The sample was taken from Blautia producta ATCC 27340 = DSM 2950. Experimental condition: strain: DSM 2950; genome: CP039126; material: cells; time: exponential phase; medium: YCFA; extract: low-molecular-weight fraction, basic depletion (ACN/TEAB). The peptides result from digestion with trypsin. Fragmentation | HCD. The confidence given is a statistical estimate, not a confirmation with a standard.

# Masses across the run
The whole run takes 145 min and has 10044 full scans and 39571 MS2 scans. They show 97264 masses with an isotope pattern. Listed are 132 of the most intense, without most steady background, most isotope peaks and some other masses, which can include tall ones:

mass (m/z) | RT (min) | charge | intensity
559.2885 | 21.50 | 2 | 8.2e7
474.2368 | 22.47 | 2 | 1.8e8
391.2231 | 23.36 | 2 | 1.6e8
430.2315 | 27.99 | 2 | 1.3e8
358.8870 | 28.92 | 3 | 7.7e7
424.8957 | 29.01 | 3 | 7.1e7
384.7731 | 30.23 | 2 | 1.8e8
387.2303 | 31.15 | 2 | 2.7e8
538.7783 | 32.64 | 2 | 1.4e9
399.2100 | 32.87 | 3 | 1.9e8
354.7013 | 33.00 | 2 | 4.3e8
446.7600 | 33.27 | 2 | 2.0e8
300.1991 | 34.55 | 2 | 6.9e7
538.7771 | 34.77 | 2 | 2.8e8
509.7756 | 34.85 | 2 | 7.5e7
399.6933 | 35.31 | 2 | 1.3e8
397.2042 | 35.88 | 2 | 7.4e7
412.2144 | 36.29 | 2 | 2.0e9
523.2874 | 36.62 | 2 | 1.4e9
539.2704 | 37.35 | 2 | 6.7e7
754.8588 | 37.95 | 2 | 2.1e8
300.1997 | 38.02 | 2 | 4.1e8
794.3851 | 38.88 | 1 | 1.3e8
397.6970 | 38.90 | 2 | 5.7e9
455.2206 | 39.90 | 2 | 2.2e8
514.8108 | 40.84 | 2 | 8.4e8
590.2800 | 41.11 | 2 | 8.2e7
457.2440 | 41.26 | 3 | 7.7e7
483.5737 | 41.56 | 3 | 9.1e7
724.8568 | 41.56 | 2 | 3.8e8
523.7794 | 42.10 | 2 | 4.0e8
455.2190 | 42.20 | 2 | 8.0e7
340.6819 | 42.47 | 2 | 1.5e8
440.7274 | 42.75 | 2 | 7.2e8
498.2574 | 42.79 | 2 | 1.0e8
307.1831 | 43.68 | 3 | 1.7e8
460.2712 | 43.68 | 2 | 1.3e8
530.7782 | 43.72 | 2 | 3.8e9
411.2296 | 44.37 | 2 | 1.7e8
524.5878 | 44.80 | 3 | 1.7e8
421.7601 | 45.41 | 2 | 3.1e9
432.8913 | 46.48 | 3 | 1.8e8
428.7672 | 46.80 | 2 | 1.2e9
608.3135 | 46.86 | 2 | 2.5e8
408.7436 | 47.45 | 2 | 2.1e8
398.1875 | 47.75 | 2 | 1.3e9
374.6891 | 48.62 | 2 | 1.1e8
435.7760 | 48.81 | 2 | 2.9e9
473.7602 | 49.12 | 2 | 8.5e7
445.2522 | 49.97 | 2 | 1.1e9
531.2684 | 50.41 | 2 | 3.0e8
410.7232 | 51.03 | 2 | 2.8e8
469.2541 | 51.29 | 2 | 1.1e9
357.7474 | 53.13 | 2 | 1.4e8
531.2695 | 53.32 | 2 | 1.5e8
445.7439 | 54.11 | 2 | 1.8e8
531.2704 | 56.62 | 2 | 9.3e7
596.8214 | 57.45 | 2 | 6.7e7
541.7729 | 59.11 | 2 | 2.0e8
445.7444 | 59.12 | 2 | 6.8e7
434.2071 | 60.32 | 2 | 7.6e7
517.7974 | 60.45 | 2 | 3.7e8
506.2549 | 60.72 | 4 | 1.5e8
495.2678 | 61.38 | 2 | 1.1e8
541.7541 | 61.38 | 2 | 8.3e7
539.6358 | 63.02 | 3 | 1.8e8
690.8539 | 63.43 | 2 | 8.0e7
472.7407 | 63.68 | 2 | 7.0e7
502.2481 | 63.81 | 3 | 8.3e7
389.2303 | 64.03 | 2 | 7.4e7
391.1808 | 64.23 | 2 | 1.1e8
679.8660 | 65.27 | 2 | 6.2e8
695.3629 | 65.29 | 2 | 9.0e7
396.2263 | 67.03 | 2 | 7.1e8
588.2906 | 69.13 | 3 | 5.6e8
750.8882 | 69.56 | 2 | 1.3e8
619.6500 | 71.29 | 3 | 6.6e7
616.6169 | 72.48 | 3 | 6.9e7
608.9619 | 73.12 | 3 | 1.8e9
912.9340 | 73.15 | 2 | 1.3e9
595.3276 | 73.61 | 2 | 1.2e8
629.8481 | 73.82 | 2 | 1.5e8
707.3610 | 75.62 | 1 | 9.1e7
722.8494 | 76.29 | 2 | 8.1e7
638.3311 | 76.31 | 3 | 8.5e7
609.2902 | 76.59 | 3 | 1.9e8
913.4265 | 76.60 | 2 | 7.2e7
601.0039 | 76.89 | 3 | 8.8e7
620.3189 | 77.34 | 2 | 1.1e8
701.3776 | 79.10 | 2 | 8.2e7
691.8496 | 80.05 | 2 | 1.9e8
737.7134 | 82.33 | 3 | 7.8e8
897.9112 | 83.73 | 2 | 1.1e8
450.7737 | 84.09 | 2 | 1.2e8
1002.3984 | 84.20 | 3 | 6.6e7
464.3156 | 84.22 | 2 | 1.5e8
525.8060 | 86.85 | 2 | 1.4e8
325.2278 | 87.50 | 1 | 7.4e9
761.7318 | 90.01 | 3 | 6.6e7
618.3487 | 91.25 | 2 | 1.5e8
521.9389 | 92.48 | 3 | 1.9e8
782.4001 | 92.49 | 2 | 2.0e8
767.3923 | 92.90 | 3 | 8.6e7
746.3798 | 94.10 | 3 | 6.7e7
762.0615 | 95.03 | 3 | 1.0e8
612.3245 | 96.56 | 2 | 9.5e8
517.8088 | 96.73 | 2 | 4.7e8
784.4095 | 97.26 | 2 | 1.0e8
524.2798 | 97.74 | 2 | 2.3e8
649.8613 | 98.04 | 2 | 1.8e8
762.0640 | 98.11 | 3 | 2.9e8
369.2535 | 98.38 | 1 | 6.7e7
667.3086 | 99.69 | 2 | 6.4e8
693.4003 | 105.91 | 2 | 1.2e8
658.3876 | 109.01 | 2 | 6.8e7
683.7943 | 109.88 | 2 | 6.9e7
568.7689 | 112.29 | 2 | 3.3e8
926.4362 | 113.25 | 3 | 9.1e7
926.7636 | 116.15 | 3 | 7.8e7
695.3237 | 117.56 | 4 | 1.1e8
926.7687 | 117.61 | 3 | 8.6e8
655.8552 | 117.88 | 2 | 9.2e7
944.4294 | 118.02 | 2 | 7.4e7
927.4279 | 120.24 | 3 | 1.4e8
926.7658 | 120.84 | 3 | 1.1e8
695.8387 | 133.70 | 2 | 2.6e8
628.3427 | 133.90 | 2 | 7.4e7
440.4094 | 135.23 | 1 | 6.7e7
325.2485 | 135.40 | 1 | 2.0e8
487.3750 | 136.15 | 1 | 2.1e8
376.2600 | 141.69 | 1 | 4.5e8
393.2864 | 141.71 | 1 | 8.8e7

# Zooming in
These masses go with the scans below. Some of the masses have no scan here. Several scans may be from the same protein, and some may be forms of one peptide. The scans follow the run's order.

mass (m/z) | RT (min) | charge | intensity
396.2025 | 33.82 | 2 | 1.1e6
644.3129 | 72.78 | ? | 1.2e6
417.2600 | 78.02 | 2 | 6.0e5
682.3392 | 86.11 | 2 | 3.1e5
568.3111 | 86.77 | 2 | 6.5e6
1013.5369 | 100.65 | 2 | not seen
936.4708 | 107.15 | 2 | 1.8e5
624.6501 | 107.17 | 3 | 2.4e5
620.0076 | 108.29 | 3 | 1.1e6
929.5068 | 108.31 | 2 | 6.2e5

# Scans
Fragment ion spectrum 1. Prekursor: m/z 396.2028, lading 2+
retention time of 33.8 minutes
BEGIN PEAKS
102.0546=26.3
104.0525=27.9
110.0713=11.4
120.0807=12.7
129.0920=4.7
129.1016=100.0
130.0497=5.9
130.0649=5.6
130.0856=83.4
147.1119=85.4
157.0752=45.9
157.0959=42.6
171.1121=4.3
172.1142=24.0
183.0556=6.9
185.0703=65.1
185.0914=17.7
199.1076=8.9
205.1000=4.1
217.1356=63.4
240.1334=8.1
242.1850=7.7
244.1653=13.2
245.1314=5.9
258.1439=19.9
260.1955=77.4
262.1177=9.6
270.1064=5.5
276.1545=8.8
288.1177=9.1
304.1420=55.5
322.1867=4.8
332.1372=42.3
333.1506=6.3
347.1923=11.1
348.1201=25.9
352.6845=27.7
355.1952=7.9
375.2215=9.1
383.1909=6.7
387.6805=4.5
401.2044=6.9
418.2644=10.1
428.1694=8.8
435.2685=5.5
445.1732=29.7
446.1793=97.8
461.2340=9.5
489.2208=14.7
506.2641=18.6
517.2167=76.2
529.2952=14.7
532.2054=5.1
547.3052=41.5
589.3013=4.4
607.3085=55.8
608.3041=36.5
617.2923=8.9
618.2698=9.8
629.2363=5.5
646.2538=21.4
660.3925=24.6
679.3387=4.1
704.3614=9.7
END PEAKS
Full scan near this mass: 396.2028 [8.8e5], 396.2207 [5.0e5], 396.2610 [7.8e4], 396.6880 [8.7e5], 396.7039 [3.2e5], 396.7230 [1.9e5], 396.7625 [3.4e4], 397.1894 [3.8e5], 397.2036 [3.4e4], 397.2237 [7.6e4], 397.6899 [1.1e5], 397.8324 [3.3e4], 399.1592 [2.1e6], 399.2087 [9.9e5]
Assigned peaks:
  104.0525 imm(M)
  129.1016 y1-18
  130.0856 y1-17
  147.1119 y1
  157.0959 a2
  185.0914 b2
  242.1850 y2-18
  258.1439 a3
  260.1955 y2
  348.1201 internal-TMD
  352.6845 y6^2
  375.2215 y3
  445.1732 internal-PTMD
  506.2641 y4
  532.2054 b5
  589.3013 y5-18
  607.3085 y5
  704.3614 y6
ID: SPTMDLK
ID confidence: near certain, 99%

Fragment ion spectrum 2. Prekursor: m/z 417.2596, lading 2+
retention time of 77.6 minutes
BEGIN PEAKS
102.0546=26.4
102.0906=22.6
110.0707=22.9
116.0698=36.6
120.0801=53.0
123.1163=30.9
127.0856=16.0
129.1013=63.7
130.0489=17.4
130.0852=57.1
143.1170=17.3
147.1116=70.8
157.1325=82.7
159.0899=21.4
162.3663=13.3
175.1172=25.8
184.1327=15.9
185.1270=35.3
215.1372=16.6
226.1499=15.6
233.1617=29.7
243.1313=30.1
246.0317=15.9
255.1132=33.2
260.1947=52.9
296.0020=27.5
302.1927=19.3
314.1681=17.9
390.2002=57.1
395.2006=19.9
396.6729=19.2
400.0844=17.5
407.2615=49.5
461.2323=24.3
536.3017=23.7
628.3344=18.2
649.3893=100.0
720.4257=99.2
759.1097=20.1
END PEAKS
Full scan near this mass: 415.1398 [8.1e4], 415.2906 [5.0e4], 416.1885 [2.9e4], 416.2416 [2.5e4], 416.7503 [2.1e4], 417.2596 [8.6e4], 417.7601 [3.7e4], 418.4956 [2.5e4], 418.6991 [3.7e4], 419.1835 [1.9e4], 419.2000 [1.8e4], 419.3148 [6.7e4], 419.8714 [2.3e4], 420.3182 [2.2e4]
Assigned peaks:
  102.0546 imm(E)
  120.0801 imm(F)
  129.1013 y1-18
  130.0852 y1-17
  147.1116 y1
  157.1325 a2
  185.1270 b2
  215.1372 internal-LE-28
  243.1313 internal-LE
  260.1947 y2
  314.1681 internal-ALE
  390.2002 internal-LEF
  407.2615 y3
  461.2323 internal-ALEF
  536.3017 y4
  649.3893 y5
  720.4257 y6
ID: LALEFIK
ID confidence: near certain, 99%

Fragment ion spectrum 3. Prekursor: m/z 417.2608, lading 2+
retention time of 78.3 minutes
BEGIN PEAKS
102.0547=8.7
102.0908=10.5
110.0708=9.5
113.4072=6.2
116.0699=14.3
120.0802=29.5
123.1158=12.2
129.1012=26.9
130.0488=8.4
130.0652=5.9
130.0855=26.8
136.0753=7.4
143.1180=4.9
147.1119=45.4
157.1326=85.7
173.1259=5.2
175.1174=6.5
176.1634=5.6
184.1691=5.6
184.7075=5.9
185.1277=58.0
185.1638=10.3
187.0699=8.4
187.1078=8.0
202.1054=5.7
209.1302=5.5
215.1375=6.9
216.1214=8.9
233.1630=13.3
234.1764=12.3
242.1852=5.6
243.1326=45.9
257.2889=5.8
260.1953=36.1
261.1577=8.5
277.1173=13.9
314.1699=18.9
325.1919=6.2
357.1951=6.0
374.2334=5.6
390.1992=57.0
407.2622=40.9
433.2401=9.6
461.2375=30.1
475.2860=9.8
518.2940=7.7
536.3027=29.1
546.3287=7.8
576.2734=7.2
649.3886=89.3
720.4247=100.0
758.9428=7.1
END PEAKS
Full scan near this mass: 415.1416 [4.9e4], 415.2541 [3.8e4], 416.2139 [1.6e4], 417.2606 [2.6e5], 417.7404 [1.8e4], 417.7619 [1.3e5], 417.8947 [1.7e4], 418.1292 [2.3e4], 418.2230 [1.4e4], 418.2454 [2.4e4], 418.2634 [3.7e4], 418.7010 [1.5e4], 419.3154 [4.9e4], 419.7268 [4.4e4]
The same precursor as scan 2. Shared peaks include scan 2's b2, y1, y2, y3, y4, y5 and y6.
Assigned peaks:
  102.0547 imm(E)
  120.0802 imm(F)
  129.1012 y1-18
  130.0855 y1-17
  147.1119 y1
  157.1326 a2
  185.1277 b2
  215.1375 internal-LE-28
  233.1630 internal-FI-28
  242.1852 y2-18
  243.1326 internal-LE
  260.1953 y2
  261.1577 internal-FI
  277.1173 internal-EF
  314.1699 internal-ALE
  390.1992 internal-LEF
  407.2622 y3
  461.2375 internal-ALEF
  518.2940 y4-18
  536.3027 y4
  649.3886 y5
  720.4247 y6
ID: LALEFIK
ID confidence: near certain, 99%

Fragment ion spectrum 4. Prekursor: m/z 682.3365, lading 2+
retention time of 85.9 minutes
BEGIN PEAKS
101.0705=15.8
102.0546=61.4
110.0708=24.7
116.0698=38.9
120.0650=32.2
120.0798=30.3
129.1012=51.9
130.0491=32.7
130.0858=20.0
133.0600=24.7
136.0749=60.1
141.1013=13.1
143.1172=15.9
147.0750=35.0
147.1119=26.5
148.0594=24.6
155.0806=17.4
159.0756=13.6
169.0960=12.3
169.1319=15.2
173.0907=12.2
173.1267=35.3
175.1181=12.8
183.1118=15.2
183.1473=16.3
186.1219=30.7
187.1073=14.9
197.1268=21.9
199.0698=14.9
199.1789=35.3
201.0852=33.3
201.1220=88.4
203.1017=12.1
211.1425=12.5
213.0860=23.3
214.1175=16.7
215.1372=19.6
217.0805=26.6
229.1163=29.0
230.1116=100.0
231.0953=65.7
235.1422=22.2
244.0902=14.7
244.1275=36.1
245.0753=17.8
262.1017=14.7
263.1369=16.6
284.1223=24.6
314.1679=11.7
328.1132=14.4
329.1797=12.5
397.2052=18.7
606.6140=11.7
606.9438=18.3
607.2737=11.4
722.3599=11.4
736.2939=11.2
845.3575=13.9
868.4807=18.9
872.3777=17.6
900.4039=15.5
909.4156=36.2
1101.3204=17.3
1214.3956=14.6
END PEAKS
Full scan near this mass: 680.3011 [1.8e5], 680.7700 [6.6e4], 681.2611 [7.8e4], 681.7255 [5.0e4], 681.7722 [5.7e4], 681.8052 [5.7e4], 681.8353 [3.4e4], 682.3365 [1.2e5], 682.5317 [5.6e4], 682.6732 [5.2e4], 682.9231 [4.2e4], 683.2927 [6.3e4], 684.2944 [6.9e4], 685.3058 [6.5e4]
Assigned peaks: no assignments
ID: not identified

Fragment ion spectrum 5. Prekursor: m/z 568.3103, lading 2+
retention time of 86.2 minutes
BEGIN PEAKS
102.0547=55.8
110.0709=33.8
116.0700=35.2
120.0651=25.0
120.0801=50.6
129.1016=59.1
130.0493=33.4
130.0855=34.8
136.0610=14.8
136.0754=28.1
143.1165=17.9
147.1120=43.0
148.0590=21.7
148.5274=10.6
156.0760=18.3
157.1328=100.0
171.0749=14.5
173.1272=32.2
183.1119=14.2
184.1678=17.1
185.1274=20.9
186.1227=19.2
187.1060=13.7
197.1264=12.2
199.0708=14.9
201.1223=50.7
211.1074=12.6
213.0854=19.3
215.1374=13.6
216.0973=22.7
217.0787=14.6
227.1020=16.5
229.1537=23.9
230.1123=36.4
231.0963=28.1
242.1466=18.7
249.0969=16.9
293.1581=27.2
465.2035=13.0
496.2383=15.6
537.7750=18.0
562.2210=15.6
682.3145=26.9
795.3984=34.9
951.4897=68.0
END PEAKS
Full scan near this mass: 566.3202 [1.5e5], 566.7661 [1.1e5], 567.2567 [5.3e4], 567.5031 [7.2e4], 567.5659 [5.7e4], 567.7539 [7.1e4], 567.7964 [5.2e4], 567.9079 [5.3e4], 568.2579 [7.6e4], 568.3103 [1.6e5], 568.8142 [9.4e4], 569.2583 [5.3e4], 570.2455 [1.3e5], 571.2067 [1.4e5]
Assigned peaks:
  129.1016 y1-18
  130.0855 y1-17
  136.0754 imm(Y)
  147.1120 y1
  157.1328 a2
  185.1274 b2
  242.1466 b3
  496.2383 y4
  682.3145 y5
  795.3984 y6
  951.4897 y8
ID: AIGVLWDAYK
ID confidence: near certain, 99%

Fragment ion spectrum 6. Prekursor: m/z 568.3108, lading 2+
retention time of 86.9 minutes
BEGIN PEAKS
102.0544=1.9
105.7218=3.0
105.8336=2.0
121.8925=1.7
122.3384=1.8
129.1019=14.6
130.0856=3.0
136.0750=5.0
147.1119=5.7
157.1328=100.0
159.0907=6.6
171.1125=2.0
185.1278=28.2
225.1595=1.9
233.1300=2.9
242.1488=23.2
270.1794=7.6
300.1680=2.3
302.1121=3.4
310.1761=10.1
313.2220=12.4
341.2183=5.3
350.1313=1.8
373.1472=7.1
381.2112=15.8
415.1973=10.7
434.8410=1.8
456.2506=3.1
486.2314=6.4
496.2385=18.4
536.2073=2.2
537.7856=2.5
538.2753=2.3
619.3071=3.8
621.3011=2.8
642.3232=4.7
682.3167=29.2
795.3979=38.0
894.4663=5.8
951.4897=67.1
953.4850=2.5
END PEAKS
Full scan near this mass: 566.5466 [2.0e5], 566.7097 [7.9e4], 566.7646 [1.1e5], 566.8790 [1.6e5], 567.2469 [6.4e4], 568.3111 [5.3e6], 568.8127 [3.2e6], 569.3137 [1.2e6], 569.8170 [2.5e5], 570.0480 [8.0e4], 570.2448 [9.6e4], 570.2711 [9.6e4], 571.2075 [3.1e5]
The same precursor as scan 5. Recurring here: scan 5's b2, b3, y1, y4, y5, y6 and y8.
Assigned peaks:
  129.1019 y1-18
  130.0856 y1-17
  136.0750 imm(Y)
  147.1119 y1
  157.1328 a2
  159.0907 imm(W)
  171.1125 internal-IG
  185.1278 b2
  242.1488 b3
  270.1794 internal-IGV
  300.1680 internal-LW
  302.1121 internal-WD
  310.1761 y2
  313.2220 a4
  341.2183 b4
  350.1313 internal-DAY
  373.1472 internal-WDA
  381.2112 y3
  415.1973 internal-LWD
  486.2314 internal-LWDA
  496.2385 y4
  682.3167 y5
  795.3979 y6
  894.4663 y7
  951.4897 y8
ID: AIGVLWDAYK
ID confidence: near certain, 99%

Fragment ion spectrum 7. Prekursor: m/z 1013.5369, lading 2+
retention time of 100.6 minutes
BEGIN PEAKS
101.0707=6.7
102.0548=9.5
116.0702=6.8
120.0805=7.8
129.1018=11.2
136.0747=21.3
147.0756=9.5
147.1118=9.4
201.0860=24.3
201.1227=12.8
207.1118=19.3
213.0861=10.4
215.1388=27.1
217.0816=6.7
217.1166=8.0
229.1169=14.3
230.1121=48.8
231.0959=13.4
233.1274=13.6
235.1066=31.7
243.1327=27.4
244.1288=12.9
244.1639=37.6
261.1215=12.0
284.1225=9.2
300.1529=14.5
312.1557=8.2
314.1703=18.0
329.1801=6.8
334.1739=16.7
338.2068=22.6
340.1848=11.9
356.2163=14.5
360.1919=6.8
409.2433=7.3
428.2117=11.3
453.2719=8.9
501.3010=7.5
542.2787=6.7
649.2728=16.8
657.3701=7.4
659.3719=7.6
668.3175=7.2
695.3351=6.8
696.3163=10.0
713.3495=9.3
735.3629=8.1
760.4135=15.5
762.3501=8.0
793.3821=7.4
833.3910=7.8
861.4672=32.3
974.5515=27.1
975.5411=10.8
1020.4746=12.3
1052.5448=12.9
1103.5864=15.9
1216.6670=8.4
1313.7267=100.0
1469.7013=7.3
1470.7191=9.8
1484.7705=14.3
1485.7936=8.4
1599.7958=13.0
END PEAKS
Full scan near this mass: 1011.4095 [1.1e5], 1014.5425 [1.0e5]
Assigned peaks:
  102.0548 a1
  129.1018 y1-18
  147.1118 y1
  201.1227 internal-TV
  215.1388 a2
  230.1121 internal-AGT
  243.1327 b2
  244.1639 y2
  300.1529 internal-LAD
  329.1801 internal-AGTV
  338.2068 b3-18
  340.1848 internal-PLE
  356.2163 b3
  409.2433 b4-18
  453.2719 internal-PLEL
  501.3010 y5
  542.2787 b5
  657.3701 y13^2
  659.3719 y7
  695.3351 b7-18
  696.3163 b7-17
  713.3495 b7
  760.4135 y8
  793.3821 b8-17
  861.4672 y9
  974.5515 y10
  1052.5448 b10
  1103.5864 y11
  1216.6670 y12
  1313.7267 y13
  1484.7705 y15
  1599.7958 y16
ID: ELLADGNPLELTTSAGTVPK
ID confidence: near certain, 99%

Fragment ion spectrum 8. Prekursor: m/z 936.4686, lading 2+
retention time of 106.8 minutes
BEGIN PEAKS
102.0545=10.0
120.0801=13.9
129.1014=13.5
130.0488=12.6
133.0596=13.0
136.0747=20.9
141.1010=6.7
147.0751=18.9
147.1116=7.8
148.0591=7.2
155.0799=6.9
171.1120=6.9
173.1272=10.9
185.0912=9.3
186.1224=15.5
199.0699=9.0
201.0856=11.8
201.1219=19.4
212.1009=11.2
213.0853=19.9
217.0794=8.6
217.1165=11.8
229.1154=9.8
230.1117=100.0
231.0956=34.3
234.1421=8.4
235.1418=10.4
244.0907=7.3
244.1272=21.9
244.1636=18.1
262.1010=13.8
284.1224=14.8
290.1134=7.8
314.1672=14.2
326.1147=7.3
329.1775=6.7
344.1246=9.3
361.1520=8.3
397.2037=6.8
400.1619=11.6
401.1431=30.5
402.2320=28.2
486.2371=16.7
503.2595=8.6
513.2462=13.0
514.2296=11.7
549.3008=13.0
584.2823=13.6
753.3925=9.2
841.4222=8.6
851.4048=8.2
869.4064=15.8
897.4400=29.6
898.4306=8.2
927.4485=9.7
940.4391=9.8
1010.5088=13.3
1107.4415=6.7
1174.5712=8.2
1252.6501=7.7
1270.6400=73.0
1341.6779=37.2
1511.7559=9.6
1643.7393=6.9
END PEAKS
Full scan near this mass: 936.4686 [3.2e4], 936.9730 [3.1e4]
Assigned peaks:
  120.0801 imm(F)
  129.1014 y1-18
  136.0747 imm(Y)
  147.1116 y1
  171.1120 internal-GI
  212.1009 b2-18
  213.0853 b2-17
  217.1165 y2-17
  230.1117 b2
  234.1421 y2
  290.1134 internal-TMG
  344.1246 b3-17
  361.1520 b3
  400.1619 b4-18
  401.1431 b4-17
  402.2320 y4
  513.2462 b5-18
  514.2296 b5-17
  549.3008 y5
  584.2823 b6-18
  753.3925 y7
  897.4400 y9
  1270.6400 y12
  1341.6779 y13
ID: QTMGIAPYLGSGFFPASK
ID confidence: near certain, 99%

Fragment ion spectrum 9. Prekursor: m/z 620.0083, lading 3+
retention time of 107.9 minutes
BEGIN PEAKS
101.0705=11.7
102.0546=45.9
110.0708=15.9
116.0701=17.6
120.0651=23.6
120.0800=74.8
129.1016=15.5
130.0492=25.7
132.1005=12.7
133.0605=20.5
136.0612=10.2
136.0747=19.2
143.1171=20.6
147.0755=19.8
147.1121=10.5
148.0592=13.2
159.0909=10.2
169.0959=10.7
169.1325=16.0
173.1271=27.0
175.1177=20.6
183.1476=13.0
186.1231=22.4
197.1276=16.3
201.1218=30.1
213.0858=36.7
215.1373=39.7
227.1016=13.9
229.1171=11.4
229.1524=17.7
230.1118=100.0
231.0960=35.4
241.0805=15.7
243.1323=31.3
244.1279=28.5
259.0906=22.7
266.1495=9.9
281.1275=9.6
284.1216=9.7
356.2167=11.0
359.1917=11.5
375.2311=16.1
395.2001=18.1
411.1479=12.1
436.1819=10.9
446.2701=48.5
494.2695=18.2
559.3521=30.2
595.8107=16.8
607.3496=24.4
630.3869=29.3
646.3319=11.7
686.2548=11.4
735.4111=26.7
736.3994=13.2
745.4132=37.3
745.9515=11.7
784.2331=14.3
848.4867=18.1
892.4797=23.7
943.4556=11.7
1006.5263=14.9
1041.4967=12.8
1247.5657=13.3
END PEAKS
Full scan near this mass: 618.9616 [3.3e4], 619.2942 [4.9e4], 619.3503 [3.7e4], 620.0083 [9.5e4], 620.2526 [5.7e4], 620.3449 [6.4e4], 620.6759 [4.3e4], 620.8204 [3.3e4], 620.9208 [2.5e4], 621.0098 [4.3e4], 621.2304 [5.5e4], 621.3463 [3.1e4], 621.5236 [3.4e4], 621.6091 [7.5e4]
Assigned peaks:
  120.0800 imm(F)
  143.1171 a2
  175.1177 y1
  375.2311 y3
  446.2701 y4
  559.3521 y5
  595.8107 y11^2
  630.3869 y6
  646.3319 y12^2
  745.4132 y7
  892.4797 y8
  1006.5263 y9
ID: GLPVSLTPSNFDALATVR
ID confidence: near certain, 99%

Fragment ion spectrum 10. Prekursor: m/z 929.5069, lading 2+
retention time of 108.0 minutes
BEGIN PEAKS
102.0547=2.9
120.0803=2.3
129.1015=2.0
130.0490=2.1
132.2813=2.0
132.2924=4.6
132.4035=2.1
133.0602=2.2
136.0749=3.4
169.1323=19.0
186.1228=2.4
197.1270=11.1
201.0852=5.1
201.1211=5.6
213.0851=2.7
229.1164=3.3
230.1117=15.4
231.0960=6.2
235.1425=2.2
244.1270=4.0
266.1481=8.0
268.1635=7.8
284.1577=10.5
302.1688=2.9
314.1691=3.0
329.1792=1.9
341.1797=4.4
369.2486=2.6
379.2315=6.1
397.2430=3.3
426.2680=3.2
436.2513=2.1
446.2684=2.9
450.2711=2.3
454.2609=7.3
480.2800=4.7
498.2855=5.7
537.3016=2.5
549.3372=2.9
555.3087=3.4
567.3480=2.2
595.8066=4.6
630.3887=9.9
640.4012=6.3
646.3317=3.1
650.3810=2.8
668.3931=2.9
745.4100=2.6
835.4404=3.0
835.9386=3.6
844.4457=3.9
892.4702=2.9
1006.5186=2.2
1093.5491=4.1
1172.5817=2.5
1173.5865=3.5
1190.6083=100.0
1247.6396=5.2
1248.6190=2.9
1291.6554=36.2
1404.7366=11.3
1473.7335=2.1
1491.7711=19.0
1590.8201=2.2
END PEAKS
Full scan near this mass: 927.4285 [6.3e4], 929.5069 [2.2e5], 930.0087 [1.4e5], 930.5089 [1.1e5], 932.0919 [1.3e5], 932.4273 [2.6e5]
The same neutral mass as scan 9, in a different charge state and at about the same time. Recurring here: scan 9's y4, y6, y7, y9, y11^2 and y12^2.
Assigned peaks:
  120.0803 imm(F)
  169.1323 internal-PV-28
  197.1270 internal-PV
  201.1211 internal-SL
  266.1481 internal-PVS-18
  268.1635 b3
  284.1577 internal-PVS
  302.1688 internal-SLT
  397.2430 internal-LPVS
  426.2680 a5
  436.2513 b5-18
  446.2684 y4
  454.2609 b5
  498.2855 internal-PVSLT
  549.3372 b6-18
  567.3480 b6
  595.8066 y11^2
  630.3887 y6
  640.4012 a7
  646.3317 y12^2
  650.3810 b7-18
  668.3931 b7
  745.4100 y7
  835.4404 y16-18^2
  835.9386 y16-17^2
  844.4457 y16^2
  892.4702 y17-17^2
  1006.5186 y9
  1093.5491 y10
  1172.5817 y11-18
  1173.5865 y11-17
  1190.6083 y11
  1291.6554 y12
  1404.7366 y13
  1491.7711 y14
  1590.8201 y15
ID: GLPVSLTPSNFDALATVR
ID confidence: near certain, 99%

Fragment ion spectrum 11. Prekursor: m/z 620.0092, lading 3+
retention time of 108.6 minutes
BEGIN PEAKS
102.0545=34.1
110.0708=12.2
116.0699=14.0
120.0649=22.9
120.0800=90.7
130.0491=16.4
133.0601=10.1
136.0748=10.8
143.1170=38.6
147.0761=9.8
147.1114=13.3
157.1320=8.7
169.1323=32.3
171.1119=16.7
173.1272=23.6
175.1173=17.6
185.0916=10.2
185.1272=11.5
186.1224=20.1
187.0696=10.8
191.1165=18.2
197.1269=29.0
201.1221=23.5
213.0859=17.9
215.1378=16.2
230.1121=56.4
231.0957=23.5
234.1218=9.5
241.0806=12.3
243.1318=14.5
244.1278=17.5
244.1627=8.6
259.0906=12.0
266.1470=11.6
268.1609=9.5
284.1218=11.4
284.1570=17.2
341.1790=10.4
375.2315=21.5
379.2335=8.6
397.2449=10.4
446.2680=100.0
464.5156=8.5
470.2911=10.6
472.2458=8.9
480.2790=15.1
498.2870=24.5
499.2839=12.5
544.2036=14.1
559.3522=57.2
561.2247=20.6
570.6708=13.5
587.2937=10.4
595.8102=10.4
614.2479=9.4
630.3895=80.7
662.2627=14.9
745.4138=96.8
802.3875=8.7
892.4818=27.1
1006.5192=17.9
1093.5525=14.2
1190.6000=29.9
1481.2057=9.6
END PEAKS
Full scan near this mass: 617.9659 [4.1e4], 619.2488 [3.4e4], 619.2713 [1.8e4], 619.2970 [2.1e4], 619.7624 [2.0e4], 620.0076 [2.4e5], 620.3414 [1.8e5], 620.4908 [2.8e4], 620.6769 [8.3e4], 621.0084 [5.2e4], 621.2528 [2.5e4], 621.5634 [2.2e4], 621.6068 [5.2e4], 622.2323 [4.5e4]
The same precursor as scan 9. Recurring here: scan 9's y3, y4, y5, y6, y7, y8, y9 and y11^2.
Assigned peaks:
  120.0800 imm(F)
  143.1170 a2
  157.1320 internal-AL-28
  169.1323 internal-PV-28
  171.1119 b2
  173.1272 internal-SL-28
  175.1173 y1
  185.0916 internal-PS
  185.1272 internal-AL
  187.0696 internal-DA
  197.1269 internal-PV
  201.1221 internal-SL
  215.1378 internal-LT
  266.1470 internal-PVS-18
  268.1609 b3
  284.1570 internal-PVS
  375.2315 y3
  446.2680 y4
  498.2870 internal-PVSLT
  559.3522 y5
  561.2247 internal-PSNFD
  587.2937 y11-17^2
  595.8102 y11^2
  630.3895 y6
  745.4138 y7
  892.4818 y8
  1006.5192 y9
  1093.5525 y10
  1190.6000 y11
ID: GLPVSLTPSNFDALATVR
ID confidence: near certain, 99%

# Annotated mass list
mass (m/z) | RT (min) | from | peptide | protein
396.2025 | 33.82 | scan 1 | SPTMDLK | Phage capsid protein (A0ABX6JAP0)
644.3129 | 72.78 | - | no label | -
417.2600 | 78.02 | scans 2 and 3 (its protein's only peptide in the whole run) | LALEFIK | GNAT family N-acetyltransferase (A0ABX6J7N6) (rests on one peptide)
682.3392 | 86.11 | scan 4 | no label | -
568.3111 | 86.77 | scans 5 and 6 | AIGVLWDAYK | Phage capsid protein (A0ABX6JAP0)
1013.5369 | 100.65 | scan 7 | ELLADGNPLELTTSAGTVPK | Uncharacterized protein (A0ABX6JD93)
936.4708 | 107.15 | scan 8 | QTMGIAPYLGSGFFPASK | Phage capsid protein (A0ABX6JAP0)
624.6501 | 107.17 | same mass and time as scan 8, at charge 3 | QTMGIAPYLGSGFFPASK | Phage capsid protein (A0ABX6JAP0)
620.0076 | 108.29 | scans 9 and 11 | GLPVSLTPSNFDALATVR | Phage capsid protein (A0ABX6JAP0)
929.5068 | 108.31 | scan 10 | GLPVSLTPSNFDALATVR | Phage capsid protein (A0ABX6JAP0)

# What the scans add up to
- Scans 1, 5, 6, 8, 9, 10 and 11: 4 peptides of Phage capsid protein (GXM18_17890, A0ABX6JAP0). These scans cover residues 13-47 and 54-71 of its 360 residues.